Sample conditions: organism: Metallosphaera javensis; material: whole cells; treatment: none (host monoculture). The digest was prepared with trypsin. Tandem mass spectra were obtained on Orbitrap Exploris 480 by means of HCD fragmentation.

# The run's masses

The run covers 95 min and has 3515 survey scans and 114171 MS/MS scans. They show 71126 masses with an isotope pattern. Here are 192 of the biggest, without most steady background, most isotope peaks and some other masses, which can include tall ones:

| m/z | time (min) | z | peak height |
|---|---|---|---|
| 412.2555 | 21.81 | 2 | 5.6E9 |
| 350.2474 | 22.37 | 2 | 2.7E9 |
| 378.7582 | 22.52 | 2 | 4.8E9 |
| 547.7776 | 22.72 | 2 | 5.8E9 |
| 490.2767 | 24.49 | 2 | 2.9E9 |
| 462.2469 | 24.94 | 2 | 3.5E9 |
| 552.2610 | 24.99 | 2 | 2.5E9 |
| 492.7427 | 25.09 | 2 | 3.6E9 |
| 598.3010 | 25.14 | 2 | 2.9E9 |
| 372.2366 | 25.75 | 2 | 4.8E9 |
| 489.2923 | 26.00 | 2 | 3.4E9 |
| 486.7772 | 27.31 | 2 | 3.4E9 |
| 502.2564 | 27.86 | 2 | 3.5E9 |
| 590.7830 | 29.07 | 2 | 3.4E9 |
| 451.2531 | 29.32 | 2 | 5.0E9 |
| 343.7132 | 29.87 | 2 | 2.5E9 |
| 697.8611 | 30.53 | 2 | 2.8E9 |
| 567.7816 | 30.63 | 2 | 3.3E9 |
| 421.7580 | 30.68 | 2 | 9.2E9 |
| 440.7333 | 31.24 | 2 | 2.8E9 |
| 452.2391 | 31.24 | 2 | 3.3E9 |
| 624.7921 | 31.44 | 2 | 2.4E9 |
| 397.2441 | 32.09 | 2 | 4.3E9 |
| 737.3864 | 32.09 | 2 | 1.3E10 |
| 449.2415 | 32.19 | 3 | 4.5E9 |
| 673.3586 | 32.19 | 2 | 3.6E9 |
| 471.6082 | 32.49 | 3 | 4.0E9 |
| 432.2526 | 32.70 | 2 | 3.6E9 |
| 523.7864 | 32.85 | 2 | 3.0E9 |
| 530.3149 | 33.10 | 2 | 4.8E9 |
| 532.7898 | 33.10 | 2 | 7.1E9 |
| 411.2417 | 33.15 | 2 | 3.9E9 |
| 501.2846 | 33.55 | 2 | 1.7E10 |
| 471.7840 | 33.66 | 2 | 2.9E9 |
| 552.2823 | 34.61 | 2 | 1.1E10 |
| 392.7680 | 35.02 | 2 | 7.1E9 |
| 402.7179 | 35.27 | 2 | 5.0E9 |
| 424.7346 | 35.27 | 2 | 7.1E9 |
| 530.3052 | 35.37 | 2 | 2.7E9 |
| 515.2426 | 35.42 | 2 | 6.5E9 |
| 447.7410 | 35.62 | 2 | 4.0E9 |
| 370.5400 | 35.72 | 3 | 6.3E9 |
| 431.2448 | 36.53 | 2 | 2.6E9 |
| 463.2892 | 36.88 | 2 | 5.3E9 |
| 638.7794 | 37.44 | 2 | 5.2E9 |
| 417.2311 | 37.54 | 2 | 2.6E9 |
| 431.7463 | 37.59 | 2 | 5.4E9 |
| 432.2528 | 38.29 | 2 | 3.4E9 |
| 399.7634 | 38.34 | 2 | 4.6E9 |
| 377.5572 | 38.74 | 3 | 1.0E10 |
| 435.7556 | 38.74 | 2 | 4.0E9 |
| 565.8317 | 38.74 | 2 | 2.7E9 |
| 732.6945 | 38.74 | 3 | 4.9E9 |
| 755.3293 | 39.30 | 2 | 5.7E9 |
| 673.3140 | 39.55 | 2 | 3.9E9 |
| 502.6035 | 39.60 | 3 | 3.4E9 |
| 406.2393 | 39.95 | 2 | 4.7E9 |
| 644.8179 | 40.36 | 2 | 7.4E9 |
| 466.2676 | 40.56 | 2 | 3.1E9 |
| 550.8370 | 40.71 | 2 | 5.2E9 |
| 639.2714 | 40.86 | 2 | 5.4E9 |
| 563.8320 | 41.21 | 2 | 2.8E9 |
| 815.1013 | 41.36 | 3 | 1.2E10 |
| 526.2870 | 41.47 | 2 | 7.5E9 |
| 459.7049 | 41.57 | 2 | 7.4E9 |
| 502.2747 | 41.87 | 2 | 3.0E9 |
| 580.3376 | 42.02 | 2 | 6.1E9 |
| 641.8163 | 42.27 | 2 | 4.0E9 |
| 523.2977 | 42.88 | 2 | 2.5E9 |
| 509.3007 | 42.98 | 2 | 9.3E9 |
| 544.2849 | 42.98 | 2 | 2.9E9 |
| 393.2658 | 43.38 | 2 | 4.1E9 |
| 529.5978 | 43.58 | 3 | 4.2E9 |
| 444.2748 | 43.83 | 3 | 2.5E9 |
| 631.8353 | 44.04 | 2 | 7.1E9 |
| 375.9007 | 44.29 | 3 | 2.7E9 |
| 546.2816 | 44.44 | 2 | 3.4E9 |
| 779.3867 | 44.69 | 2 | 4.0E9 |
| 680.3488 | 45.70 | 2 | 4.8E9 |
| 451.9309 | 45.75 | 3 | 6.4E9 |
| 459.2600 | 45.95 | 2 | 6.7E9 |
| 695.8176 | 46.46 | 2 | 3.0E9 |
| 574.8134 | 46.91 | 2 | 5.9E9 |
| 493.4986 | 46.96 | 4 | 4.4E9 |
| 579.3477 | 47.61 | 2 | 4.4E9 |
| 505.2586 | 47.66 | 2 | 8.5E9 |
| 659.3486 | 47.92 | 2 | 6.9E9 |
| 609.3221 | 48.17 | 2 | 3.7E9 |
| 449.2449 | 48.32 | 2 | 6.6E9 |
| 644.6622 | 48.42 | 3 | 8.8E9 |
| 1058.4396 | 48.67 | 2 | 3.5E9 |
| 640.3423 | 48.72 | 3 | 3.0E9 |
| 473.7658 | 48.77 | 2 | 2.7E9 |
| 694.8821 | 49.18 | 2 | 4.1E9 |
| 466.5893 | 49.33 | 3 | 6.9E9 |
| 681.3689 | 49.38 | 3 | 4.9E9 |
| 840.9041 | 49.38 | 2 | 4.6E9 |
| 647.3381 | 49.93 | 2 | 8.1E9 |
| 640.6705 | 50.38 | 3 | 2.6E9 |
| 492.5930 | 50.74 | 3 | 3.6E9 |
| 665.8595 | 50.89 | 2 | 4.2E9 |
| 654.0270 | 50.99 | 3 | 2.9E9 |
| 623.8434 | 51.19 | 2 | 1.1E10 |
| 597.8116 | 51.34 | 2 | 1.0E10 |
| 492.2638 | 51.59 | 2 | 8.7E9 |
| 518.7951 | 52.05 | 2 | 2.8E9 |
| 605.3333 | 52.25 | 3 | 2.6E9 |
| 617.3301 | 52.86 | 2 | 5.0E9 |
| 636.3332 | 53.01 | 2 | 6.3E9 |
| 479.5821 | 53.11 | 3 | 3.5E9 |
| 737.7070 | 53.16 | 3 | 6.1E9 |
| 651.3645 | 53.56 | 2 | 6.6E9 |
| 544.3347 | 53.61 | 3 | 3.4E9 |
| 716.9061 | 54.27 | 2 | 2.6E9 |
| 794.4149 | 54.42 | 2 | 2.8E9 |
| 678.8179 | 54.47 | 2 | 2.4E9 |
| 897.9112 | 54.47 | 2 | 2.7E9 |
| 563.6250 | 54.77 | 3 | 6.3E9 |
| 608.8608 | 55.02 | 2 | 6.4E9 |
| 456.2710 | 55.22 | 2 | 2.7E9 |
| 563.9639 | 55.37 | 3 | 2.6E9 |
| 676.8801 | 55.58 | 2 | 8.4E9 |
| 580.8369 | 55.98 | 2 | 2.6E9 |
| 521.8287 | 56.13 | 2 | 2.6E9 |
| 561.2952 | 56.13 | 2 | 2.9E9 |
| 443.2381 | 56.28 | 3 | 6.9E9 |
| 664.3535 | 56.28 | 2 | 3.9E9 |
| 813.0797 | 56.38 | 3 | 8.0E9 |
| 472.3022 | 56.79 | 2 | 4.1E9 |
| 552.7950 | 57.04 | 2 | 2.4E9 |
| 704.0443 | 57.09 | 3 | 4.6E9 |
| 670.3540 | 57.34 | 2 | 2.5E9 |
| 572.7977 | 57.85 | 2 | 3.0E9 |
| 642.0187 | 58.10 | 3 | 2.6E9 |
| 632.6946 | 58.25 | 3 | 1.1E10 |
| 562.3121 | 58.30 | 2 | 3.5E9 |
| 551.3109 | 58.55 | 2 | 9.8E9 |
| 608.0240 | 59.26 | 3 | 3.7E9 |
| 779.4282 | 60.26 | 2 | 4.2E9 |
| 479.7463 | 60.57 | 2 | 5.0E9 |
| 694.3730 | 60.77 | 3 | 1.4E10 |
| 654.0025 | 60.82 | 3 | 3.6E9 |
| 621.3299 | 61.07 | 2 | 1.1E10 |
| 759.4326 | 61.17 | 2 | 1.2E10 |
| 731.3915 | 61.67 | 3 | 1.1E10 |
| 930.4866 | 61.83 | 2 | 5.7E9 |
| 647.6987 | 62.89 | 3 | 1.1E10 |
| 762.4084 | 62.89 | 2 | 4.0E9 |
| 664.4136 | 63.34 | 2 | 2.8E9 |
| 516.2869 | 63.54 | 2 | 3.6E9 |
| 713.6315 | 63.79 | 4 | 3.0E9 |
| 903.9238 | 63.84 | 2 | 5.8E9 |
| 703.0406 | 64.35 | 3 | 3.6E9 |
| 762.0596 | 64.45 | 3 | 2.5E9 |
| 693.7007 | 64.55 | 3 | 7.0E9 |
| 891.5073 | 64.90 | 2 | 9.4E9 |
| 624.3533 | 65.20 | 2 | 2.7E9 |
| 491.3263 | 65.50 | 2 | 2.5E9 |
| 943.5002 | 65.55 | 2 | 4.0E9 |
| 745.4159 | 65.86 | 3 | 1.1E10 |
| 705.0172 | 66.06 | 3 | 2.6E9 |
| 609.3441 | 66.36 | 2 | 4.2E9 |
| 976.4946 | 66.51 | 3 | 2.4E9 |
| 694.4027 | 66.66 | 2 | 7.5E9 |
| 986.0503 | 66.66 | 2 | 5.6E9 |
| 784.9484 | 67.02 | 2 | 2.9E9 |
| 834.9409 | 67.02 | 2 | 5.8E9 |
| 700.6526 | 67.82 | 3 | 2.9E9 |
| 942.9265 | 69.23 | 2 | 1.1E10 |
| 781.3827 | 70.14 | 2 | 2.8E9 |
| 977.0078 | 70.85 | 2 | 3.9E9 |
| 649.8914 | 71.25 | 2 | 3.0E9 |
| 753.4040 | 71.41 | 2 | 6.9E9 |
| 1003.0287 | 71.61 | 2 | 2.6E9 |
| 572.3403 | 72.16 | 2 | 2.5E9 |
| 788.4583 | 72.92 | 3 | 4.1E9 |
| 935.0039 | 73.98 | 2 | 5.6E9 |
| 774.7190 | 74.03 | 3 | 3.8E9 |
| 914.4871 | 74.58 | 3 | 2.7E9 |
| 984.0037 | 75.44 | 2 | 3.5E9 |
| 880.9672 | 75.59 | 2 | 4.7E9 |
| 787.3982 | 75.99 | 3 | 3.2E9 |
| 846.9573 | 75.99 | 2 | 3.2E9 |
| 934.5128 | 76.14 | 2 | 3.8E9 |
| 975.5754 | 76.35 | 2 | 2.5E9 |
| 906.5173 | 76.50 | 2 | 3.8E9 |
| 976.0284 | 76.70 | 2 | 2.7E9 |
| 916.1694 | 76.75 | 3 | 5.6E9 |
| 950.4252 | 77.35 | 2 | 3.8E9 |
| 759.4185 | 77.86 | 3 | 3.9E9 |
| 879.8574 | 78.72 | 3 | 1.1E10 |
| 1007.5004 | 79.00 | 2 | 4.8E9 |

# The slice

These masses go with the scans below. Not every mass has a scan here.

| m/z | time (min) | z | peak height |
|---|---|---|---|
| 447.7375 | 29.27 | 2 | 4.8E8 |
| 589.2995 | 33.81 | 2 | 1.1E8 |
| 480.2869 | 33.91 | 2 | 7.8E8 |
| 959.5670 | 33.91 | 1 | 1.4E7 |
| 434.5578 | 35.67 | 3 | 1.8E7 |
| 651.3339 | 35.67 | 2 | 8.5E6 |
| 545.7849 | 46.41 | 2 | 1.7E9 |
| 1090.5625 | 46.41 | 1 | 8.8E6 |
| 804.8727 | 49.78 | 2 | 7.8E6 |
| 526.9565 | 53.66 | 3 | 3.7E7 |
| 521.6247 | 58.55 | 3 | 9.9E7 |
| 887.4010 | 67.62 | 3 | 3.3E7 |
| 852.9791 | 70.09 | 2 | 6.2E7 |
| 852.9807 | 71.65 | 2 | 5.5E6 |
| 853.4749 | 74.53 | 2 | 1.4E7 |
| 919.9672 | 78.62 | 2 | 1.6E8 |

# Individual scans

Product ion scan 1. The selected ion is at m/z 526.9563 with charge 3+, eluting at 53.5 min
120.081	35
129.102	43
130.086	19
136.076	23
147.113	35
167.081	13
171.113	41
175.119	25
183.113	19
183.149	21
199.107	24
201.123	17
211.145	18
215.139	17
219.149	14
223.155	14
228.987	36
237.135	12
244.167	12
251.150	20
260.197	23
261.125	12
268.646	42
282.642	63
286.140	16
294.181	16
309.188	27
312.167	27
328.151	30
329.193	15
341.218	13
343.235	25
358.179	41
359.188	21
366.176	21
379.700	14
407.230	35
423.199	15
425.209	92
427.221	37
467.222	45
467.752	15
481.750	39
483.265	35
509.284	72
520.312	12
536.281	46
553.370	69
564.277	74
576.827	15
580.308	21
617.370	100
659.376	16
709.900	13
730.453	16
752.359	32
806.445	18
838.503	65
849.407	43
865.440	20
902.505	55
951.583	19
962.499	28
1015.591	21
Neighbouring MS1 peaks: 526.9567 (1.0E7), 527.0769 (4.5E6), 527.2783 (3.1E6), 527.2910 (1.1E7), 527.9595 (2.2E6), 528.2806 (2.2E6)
Peptide call: PTEVHIGDIPIM[Oxidation]LK
How sure: 0.99
Other possibilities: none found
Fragment annotation:
ion	m/z
y(1)-H2O	129.102
y(1)-NH3	130.086
y(1)	147.113
a(2)	171.113
IP-CO internal	183.149
b(2)	199.107
IP internal	211.145
HI-CO internal	223.155
VH internal	237.135
HI internal	251.150
y(2)	260.197
IM[Oxidation] internal	261.125
b(5)(2+)	282.642
IGD internal	286.140
y(5)(2+)	309.188
b(3)	328.151
y(3)-CH4SO	343.235
PIM[Oxidation] internal	358.179
EVH internal	366.176
y(3)	407.230
HIGD internal	423.199
b(8)(2+)	425.209
b(4)	427.221
TEVH internal	467.222
b(9)(2+)	481.750
y(4)	520.312
a(5)	536.281
y(5)-CH4SO	553.370
b(5)	564.277
y(10)(2+)	576.827
y(5)	617.370
y(6)	730.453
y(8)-CH4SO	838.503
b(8)	849.407
y(8)	902.505
y(9)-CH4SO	951.583
b(9)	962.499
y(9)	1015.591

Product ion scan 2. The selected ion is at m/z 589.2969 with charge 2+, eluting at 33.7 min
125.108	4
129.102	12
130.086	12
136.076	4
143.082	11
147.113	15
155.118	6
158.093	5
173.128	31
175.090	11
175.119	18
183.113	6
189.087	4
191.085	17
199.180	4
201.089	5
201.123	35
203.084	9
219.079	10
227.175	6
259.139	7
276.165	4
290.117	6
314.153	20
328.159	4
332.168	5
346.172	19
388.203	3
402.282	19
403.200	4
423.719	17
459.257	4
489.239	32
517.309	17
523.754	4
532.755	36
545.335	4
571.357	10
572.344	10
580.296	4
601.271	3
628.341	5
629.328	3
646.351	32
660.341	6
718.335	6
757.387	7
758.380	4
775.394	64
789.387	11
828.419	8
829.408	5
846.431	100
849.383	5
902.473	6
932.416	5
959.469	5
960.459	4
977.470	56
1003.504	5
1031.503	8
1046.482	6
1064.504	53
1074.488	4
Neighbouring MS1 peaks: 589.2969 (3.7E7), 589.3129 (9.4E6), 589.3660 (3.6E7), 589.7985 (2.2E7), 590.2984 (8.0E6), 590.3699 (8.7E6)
Peptide call: LSMAEEDRVK
How sure: 0.99
Other possibilities: none found
Fragment annotation:
ion	m/z
y(1)-H2O	129.102
y(1)-NH3	130.086
y(1)	147.113
a(2)	173.128
MA-CO internal	175.090
b(2)-H2O	183.113
SM-CO internal	191.085
AE internal	201.089
b(2)	201.123
MA internal	203.084
SM internal	219.079
SMA internal	290.117
b(3)-H2O	314.153
b(3)	332.168
y(6)(2+)	388.203
y(3)	402.282
b(4)	403.200
y(7)(2+)	423.719
y(8)(2+)	489.239
y(4)	517.309
y(9)-H2O(2+)	523.754
y(9)(2+)	532.755
parent-H2O(2+)	580.296
y(5)-H2O	628.341
y(5)-NH3	629.328
y(5)	646.351
y(6)-H2O	757.387
y(6)	775.394
y(7)-H2O	828.419
y(7)-NH3	829.408
y(7)	846.431
b(8)	932.416
y(8)-H2O	959.469
y(8)	977.470
y(9)	1064.504

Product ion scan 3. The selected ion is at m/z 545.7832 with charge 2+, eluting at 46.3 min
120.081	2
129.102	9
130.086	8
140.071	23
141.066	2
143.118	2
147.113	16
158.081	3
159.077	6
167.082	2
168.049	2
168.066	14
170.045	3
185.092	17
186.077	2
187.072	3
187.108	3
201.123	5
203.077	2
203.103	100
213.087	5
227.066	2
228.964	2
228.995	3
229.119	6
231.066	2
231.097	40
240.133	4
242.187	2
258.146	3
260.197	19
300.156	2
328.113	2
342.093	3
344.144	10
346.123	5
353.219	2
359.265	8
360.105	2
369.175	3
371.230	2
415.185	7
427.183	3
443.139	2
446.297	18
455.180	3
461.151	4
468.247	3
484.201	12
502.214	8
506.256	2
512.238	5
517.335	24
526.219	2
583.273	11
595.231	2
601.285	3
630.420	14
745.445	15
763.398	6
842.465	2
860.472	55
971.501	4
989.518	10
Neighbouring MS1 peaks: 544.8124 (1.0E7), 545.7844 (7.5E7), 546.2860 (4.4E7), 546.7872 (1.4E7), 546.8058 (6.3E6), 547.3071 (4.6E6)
Peptide call: TEDDLASVLK
How sure: 0.99
Other possibilities: none found
Fragment annotation:
ion	m/z
y(1)-H2O	129.102
y(1)-NH3	130.086
AS-H2O internal	141.066
y(1)	147.113
AS internal	159.077
SV internal	187.108
DL-CO internal	201.123
a(2)	203.103
b(2)-H2O	213.087
DL internal	229.119
b(2)	231.097
ASV-H2O internal	240.133
y(2)-H2O	242.187
ASV internal	258.146
y(2)	260.197
DLA internal	300.156
b(3)-H2O	328.113
EDD-H2O internal	342.093
DDL internal	344.144
b(3)	346.123
y(3)	359.265
EDD internal	360.105
LASV internal	371.230
DDLA internal	415.185
b(4)-H2O	443.139
y(4)	446.297
b(4)	461.151
y(5)	517.335
y(6)	630.420
y(7)	745.445
y(8)-H2O	842.465
y(8)	860.472
y(9)-H2O	971.501
y(9)	989.518

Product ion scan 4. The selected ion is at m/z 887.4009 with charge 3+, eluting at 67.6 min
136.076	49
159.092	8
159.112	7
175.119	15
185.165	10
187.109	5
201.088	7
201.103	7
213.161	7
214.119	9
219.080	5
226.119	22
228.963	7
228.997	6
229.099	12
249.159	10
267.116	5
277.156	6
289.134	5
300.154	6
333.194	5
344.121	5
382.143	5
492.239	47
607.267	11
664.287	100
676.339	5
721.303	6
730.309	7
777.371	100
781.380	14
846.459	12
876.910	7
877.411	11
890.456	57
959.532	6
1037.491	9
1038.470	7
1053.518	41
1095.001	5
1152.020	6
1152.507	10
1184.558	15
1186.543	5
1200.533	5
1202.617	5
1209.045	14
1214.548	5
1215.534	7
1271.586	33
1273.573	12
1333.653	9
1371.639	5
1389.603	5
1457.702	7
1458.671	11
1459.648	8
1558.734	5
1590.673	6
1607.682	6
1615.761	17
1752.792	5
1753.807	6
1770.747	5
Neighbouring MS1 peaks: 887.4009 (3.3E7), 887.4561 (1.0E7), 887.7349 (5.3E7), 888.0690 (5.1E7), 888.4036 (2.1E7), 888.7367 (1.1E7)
Peptide call: GSVNNDTGYHGTSVSMYILGDWMR
How sure: 0.99
Other possibilities: none found
Fragment annotation:
ion	m/z
immonium Y	136.076
immonium W	159.092
SV-CO internal	159.112
y(1)	175.119
SV internal	187.109
VN internal	214.119
SM internal	219.080
b(3)-H2O	226.119
YI-CO internal	249.159
YI internal	277.156
y(2)-NH3	289.134
NND internal	344.121
SMY internal	382.143
y(3)	492.239
y(4)	607.267
y(5)	664.287
b(15)-NH3(2+)	730.309
y(6)	777.371
y(15)(2+)	876.910
y(15)(2+) isotope	877.411
y(7)	890.456
y(18)(2+)	1037.491
y(8)	1053.518
y(19)(2+)	1095.001
y(20)(2+)	1152.020
y(9)	1184.558
y(21)-NH3(2+)	1200.533
y(21)(2+)	1209.045
y(10)	1271.586
b(14)	1389.603
y(12)	1457.702
y(13)	1558.734
b(16)-NH3	1590.673
b(16)	1607.682
y(14)	1615.761
y(15)	1752.792
y(15) isotope	1753.807
b(17)	1770.747
Probable co-eluting peptide: LVPMMNELGINTQWK [z=2] - b(2) 213.161, y(2) 333.194, y(5) 676.339, y(8) 959.532, y(10) 1202.617, y(11) 1333.653

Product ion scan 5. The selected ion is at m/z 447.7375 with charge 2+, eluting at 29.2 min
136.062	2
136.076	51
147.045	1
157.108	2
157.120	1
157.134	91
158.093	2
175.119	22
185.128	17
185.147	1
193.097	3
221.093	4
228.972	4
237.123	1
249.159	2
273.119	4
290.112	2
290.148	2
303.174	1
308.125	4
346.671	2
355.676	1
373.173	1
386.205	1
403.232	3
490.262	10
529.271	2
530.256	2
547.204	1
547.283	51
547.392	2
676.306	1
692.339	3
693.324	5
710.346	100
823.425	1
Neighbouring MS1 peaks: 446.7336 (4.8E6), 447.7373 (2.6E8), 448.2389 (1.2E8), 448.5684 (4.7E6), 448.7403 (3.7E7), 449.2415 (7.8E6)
Peptide call: AIYGSLDR
How sure: 0.80
Other possibilities: AIYGSIDR (confidence 0.20)
Fragment annotation (top candidate):
ion	m/z
immonium Y	136.076
y(1)-H2O	157.108
a(2)	157.134
y(1)-NH3	158.093
y(1)	175.119
b(2)	185.128
YG-CO internal	193.097
YG internal	221.093
y(4)-NH3(2+)	237.123
y(2)-NH3	273.119
YGS-H2O internal	290.112
y(2)	290.148
YGS internal	308.125
y(6)-H2O(2+)	346.671
y(6)(2+)	355.676
GSLD internal	373.173
y(3)-NH3	386.205
y(3)	403.232
y(4)	490.262
y(5)-H2O	529.271
y(5)-NH3	530.256
y(5)	547.283
y(6)-H2O	692.339
y(6)-NH3	693.324
y(6)	710.346
y(7)	823.425

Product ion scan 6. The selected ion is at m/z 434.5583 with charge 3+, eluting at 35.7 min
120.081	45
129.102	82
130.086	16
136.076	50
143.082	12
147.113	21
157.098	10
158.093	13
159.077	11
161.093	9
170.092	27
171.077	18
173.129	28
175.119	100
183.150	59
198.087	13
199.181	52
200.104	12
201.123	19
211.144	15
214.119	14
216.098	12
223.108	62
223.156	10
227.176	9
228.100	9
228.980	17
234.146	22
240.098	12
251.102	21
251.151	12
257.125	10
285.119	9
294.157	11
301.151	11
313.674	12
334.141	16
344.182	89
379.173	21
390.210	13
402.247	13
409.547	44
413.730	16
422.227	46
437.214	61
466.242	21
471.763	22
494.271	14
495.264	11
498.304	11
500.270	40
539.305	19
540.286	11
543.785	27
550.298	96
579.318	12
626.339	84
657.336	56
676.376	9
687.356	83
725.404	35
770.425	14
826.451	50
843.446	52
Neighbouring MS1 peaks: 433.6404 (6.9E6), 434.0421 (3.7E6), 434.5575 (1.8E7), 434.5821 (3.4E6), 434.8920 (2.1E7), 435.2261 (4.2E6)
Peptide call: GGTSGVGVHLFDR
How sure: 0.99
Other possibilities: none found
Fragment annotation:
ion	m/z
immonium F	120.081
y(1)-NH3	158.093
y(1)	175.119
b(3)-H2O	198.087
GVG internal	214.119
b(3)	216.098
b(4)-H2O	285.119
GVH internal	294.157
SGVG internal	301.151
y(5)(2+)	344.182
y(7)(2+)	422.227
y(3)	437.214
y(8)(2+)	471.763
y(9)(2+)	500.270
y(10)(2+)	543.785
y(4)	550.298
y(5)	687.356
y(7)	843.446

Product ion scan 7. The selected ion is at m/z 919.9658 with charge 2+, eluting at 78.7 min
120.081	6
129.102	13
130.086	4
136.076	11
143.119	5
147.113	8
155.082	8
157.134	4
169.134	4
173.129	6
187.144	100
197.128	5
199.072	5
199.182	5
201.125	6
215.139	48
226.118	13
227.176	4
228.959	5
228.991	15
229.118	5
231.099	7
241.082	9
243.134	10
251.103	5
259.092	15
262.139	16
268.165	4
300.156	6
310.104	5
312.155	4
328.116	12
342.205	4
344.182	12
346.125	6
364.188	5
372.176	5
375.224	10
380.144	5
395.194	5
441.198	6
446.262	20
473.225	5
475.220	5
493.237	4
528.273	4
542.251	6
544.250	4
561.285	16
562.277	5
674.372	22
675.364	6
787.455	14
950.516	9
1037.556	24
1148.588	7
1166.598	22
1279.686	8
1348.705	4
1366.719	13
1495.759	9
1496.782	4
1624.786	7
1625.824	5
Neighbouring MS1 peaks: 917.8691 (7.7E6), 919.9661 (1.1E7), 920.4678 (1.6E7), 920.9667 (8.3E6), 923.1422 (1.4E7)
Peptide call: TLEESLESYILDALDK
How sure: 0.99
Other possibilities: none found
Fragment annotation:
ion	m/z
y(1)-H2O	129.102
y(1)-NH3	130.086
immonium Y	136.076
y(1)	147.113
SL-CO internal	173.129
a(2)	187.144
b(2)-H2O	197.128
IL-CO internal	199.182
SL internal	201.125
b(2)	215.139
IL internal	227.176
LD internal	229.118
EE-CO internal	231.099
EE-H2O internal	241.082
LE internal	243.134
SY internal	251.103
EE internal	259.092
y(2)	262.139
LDA internal	300.156
EES-H2O internal	328.116
ILD internal	342.205
b(3)	344.182
EES internal	346.125
SYI internal	364.188
LEE internal	372.176
y(3)	375.224
ESY internal	380.144
y(4)	446.262
b(4)	473.225
b(5)-H2O	542.251
y(5)	561.285
y(6)	674.372
y(7)	787.455
y(8)	950.516
y(9)	1037.556
y(10)-H2O	1148.588
y(10)	1166.598
y(11)	1279.686
y(12)-H2O	1348.705
y(12)	1366.719
y(13)	1495.759
y(14)	1624.786

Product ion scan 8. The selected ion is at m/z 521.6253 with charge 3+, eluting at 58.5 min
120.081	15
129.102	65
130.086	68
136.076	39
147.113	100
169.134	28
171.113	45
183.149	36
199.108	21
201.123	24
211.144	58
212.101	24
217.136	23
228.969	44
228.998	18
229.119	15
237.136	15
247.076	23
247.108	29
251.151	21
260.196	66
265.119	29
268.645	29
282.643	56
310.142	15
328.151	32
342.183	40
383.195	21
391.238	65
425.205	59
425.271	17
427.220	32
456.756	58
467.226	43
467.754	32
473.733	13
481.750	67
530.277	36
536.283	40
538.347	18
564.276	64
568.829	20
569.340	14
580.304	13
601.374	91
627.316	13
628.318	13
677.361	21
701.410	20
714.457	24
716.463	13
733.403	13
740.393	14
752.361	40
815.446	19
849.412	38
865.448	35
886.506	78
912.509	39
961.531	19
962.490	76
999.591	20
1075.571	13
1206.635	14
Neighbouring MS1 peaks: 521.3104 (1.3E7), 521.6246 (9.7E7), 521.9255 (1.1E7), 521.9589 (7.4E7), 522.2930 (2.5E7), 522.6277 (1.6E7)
Compared with scan 1, the neutral mass is about 15.99 Da lighter. Shared peaks include scan 1's b(5), b(5)(2+), b(8), b(8)(2+), b(9), b(9)(2+), y(1) and y(2). Moved by the same mass: scan 1's y(3) to 391.238, y(5) to 601.374, y(6) to 714.457, y(8) to 886.506, y(9) to 999.591.
Peptide call: PTEVHIGDIPIMLK
How sure: 0.99
Other possibilities: none found
Fragment annotation:
ion	m/z
y(1)-H2O	129.102
y(1)-NH3	130.086
y(1)	147.113
a(2)	171.113
IP-CO internal	183.149
b(2)	199.108
EV-CO internal	201.123
IP internal	211.144
EV internal	229.119
VH internal	237.136
HI internal	251.151
y(2)	260.196
b(5)(2+)	282.643
b(3)-H2O	310.142
b(3)	328.151
PIM internal	342.183
GDIP internal	383.195
y(3)	391.238
b(8)(2+)	425.205
b(4)	427.220
TEVH internal	467.226
b(9)(2+)	481.750
b(10)(2+)	530.277
a(5)	536.283
b(5)	564.276
y(10)(2+)	568.829
y(5)	601.374
b(6)	677.361
y(6)	714.457
y(13)(2+)	733.403
b(8)	849.412
y(8)	886.506
b(9)	962.490
y(9)	999.591

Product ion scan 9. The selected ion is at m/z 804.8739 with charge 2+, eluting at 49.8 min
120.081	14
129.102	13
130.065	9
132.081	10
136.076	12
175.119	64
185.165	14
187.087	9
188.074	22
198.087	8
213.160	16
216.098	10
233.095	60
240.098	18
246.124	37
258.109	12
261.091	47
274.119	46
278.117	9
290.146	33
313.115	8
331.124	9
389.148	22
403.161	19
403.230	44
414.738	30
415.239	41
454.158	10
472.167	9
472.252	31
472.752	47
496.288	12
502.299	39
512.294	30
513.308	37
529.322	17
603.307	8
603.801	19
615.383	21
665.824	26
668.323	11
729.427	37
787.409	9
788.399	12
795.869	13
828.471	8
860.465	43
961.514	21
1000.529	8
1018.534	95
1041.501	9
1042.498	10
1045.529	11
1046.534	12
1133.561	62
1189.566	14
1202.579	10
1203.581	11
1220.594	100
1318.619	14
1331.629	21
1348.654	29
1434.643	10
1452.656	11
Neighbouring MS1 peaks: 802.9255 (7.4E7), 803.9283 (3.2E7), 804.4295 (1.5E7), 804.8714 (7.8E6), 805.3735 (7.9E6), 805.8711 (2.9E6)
Peptide call: MEQSDGTMNLVLRD
How sure: 0.99
Other possibilities: none found
Fragment annotation:
ion	m/z
LV-CO internal	185.165
QS-H2O internal	198.087
LV internal	213.160
QS internal	216.098
a(2)	233.095
EQ-H2O internal	240.098
EQ internal	258.109
b(2)	261.091
y(2)	290.146
QSD-H2O internal	313.115
QSD internal	331.124
b(3)	389.148
y(3)	403.230
y(8)-H2O(2+)	472.252
y(8)-NH3(2+)	472.752
y(4)	502.299
y(5)	615.383
y(12)-H2O(2+)	665.824
y(6)	729.427
parent-H2O(2+)	795.869
y(7)	860.465
y(8)	961.514
y(9)-H2O	1000.529
y(9)	1018.534
y(10)	1133.561
y(11)-H2O	1202.579
y(11)-H2O isotope	1203.581
y(11)	1220.594
y(12)-NH3	1331.629
y(12)	1348.654

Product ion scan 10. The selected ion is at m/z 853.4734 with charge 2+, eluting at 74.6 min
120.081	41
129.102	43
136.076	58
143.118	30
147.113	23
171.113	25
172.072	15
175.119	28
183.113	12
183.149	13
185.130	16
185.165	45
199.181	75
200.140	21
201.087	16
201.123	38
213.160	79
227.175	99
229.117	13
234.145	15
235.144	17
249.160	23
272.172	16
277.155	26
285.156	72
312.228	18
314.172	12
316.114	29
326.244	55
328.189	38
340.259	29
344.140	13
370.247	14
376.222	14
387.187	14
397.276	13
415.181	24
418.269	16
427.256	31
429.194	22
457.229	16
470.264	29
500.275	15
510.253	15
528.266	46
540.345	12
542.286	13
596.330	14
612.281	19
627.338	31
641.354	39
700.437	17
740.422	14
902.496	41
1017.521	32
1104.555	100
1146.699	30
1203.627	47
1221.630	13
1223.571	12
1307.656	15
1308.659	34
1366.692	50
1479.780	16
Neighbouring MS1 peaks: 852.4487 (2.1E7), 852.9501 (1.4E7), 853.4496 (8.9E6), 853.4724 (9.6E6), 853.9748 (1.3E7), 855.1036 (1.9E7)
Peptide call: LIIYVSN[Deamidated]SDELGILR
How sure: 0.99
Other possibilities: none found
Fragment annotation:
ion	m/z
immonium Y	136.076
y(1)	175.119
a(2)	199.181
b(2)	227.175
b(3)	340.259
IYV internal	376.222
DELG internal	415.181
y(6)	700.437
y(8)	902.496
y(9)	1017.521
y(10)	1104.555
y(11)	1203.627
y(12)	1366.692
y(13)	1479.780

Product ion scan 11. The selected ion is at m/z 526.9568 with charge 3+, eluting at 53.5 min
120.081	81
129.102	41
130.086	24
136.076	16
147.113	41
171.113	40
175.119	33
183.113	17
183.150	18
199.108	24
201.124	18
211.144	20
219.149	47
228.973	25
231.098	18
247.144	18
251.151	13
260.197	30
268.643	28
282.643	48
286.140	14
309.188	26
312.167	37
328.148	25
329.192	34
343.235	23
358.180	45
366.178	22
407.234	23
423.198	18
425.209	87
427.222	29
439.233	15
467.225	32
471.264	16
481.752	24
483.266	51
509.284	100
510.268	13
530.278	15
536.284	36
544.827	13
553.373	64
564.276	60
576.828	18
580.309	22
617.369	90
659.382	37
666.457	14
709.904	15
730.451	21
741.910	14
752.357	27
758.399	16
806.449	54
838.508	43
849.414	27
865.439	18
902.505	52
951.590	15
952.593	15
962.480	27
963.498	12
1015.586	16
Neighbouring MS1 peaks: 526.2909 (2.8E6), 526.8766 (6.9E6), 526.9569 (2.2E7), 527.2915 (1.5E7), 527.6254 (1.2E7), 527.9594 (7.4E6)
The same precursor as scan 1 and at about the same time. The peaks in common include that scan's y(2), y(3), y(5), y(5)(2+), y(6), y(8), y(9) and y(10)(2+).
Peptide call: PTEVHIGDIPIM[Oxidation]LK
How sure: 0.99
Other possibilities: none found
Fragment annotation:
ion	m/z
y(1)-H2O	129.102
y(1)-NH3	130.086
y(1)	147.113
a(2)	171.113
b(2)	199.108
y(2)	260.197
b(5)(2+)	282.643
IGD internal	286.140
y(5)(2+)	309.188
b(3)	328.148
y(3)-CH4SO	343.235
PIM[Oxidation] internal	358.180
EVH internal	366.178
y(3)	407.234
HIGD internal	423.198
b(8)(2+)	425.209
b(4)	427.222
TEVH internal	467.225
IPIM[Oxidation] internal	471.264
b(9)(2+)	481.752
b(10)(2+)	530.278
a(5)	536.284
y(10)-CH4SO(2+)	544.827
y(5)-CH4SO	553.373
b(5)	564.276
y(10)(2+)	576.828
y(5)	617.369
y(6)-CH4SO	666.457
y(6)	730.451
y(8)-CH4SO	838.508
b(8)	849.414
y(8)	902.505
y(9)-CH4SO	951.590
y(9)-CH4SO isotope	952.593
b(9)	962.480
y(9)	1015.586

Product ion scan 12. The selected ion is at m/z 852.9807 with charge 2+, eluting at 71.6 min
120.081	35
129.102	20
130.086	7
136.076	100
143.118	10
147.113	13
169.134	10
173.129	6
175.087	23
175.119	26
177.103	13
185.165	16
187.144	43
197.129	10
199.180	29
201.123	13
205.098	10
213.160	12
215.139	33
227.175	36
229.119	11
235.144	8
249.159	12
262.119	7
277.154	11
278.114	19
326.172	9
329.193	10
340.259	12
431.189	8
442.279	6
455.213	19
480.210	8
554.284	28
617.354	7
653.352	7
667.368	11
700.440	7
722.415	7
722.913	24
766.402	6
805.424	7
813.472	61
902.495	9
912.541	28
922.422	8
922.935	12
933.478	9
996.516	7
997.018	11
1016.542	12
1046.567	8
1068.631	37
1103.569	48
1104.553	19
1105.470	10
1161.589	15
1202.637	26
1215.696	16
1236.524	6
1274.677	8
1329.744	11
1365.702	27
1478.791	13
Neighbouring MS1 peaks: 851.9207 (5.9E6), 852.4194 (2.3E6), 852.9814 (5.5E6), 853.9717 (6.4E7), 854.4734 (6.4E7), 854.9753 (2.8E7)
Against scan 10, this peptide measures about 0.99 Da lighter. The peaks in common include scan 10's b(2), b(3), y(1), y(6) and y(8). Moved by the same mass: scan 10's y(9) to 1016.542, y(10) to 1103.569, y(11) to 1202.637, y(12) to 1365.702, y(13) to 1478.791.
Peptide call: LIIYVSNSDELGILR
How sure: 0.99
Other possibilities: none found
Fragment annotation:
ion	m/z
immonium Y	136.076
y(1)	175.119
a(2)	199.180
b(2)	227.175
b(3)	340.259
y(6)	700.440
y(8)	902.495
y(9)	1016.542
y(10)	1103.569
y(11)	1202.637
y(12)	1365.702
y(13)	1478.791

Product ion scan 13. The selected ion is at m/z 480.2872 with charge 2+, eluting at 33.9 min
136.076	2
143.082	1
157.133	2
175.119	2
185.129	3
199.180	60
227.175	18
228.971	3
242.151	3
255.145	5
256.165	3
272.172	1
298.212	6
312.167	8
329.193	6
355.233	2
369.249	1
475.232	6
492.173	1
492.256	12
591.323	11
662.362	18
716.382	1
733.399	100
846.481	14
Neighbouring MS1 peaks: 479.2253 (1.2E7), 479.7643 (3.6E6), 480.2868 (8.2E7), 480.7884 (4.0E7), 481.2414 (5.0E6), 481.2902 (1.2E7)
Peptide call: IIAAVYGPR
How sure: 0.99
Other possibilities: none found
Fragment annotation:
ion	m/z
immonium Y	136.076
AA internal	143.082
IA-CO internal	157.133
y(1)	175.119
IA internal	185.129
a(2)	199.180
b(2)	227.175
AAV internal	242.151
y(2)-NH3	255.145
IAA internal	256.165
y(2)	272.172
b(3)	298.212
y(3)-NH3	312.167
y(3)	329.193
IAAV internal	355.233
b(4)	369.249
y(4)-NH3	475.232
y(4)	492.256
y(5)	591.323
y(6)	662.362
y(7)	733.399
y(8)	846.481

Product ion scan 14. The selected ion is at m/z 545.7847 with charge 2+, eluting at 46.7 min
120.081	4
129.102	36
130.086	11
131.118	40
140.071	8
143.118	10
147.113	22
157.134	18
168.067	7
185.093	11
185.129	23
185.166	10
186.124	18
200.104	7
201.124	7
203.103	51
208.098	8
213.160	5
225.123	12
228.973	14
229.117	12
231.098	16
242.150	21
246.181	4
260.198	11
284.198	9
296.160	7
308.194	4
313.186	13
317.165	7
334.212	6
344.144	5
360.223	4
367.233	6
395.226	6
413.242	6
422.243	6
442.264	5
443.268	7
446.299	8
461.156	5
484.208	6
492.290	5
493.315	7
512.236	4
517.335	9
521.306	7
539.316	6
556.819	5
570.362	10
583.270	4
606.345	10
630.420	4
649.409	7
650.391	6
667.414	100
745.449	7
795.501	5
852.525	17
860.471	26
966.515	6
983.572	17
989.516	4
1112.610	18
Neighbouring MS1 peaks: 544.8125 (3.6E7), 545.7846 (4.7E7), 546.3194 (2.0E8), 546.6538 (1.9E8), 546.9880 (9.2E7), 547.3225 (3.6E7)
Same precursor as scan 3 and at about the same time. The peaks in common include that scan's y(1), y(2), y(4), y(5), y(6), y(7), y(8) and y(9).
Peptide call: TEDDLASVLK
How sure: 0.99
Other possibilities: none found
Fragment annotation:
ion	m/z
y(1)-H2O	129.102
y(1)-NH3	130.086
y(1)	147.113
a(2)	203.103
b(2)	231.098
y(2)	260.198
DDL internal	344.144
y(4)	446.299
b(4)	461.156
y(5)	517.335
y(6)	630.420
y(7)	745.449
y(8)	860.471
y(9)	989.516

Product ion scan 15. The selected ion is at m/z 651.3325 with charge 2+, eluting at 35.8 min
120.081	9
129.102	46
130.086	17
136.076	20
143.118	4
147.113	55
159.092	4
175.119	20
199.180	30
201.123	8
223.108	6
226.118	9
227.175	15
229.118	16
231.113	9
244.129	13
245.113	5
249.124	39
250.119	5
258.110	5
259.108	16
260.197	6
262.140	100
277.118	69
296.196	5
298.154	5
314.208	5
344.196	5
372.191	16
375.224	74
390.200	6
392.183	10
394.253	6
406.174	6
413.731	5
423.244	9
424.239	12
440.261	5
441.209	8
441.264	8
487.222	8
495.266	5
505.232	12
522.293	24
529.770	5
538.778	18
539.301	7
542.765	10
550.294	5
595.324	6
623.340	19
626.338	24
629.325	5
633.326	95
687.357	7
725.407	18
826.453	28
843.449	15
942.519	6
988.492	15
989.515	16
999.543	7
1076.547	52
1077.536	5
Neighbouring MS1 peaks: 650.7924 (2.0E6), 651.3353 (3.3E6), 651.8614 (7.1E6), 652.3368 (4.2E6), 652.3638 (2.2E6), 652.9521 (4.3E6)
Same neutral mass as scan 6, in a different charge state and at about the same time. The peaks in common include that scan's y(1), y(4), y(5) and y(7).
Peptide call: GGTSGVGVHLFDR
How sure: 0.90
Other possibilities: none found
Fragment annotation:
ion	m/z
immonium F	120.081
y(1)	175.119
b(6)-H2O	441.209
y(4)	550.294
y(5)	687.357
y(7)	843.449
y(8)	942.519
y(9)	999.543

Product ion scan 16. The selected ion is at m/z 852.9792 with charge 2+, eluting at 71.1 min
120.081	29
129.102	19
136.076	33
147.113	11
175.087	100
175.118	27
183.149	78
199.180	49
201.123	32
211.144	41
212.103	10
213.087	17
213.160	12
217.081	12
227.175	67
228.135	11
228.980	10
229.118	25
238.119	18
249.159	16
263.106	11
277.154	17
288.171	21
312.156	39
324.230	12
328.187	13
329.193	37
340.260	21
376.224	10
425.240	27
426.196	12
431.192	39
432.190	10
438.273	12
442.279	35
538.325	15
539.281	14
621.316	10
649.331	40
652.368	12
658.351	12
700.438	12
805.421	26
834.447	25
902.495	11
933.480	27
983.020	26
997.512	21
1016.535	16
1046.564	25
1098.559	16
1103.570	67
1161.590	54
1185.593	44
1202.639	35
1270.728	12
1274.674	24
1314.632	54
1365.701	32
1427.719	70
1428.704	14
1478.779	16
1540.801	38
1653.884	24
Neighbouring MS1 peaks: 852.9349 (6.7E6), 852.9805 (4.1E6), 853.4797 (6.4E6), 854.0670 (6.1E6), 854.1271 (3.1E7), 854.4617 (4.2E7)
The same precursor as scan 12. The peaks in common include scan 12's y(1), y(6), y(8), y(9), y(10), y(11), y(12) and y(13).
Peptide call: LIIYVSNSDELGILR
How sure: 0.99
Other possibilities: none found
Fragment annotation:
ion	m/z
immonium Y	136.076
y(1)	175.118
a(2)	199.180
b(2)	227.175
b(3)	340.260
IYV internal	376.224
y(6)	700.438
y(8)	902.495
y(9)	1016.535
y(10)	1103.570
y(11)	1202.639
y(12)	1365.701
y(13)	1478.779

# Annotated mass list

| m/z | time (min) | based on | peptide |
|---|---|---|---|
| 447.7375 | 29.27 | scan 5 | AIYGSLDR (I or L uncertain) |
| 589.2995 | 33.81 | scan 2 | LSMAEEDRVK |
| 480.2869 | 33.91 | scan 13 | IIAAVYGPR |
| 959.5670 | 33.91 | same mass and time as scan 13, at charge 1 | IIAAVYGPR |
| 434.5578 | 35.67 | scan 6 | GGTSGVGVHLFDR |
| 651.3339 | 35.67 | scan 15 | GGTSGVGVHLFDR |
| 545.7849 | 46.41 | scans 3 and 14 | TEDDLASVLK |
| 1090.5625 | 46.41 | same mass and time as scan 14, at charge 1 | TEDDLASVLK |
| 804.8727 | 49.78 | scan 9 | MEQSDGTMNLVLRD |
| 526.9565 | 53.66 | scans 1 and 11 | PTEVHIGDIPIM[Oxidation]LK |
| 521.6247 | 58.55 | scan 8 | PTEVHIGDIPIMLK |
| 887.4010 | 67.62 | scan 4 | GSVNNDTGYHGTSVSMYILGDWMR |
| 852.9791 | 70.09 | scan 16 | LIIYVSNSDELGILR |
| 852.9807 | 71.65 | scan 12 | LIIYVSNSDELGILR |
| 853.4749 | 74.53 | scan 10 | LIIYVSN[Deamidated]SDELGILR |
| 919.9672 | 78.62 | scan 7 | TLEESLESYILDALDK |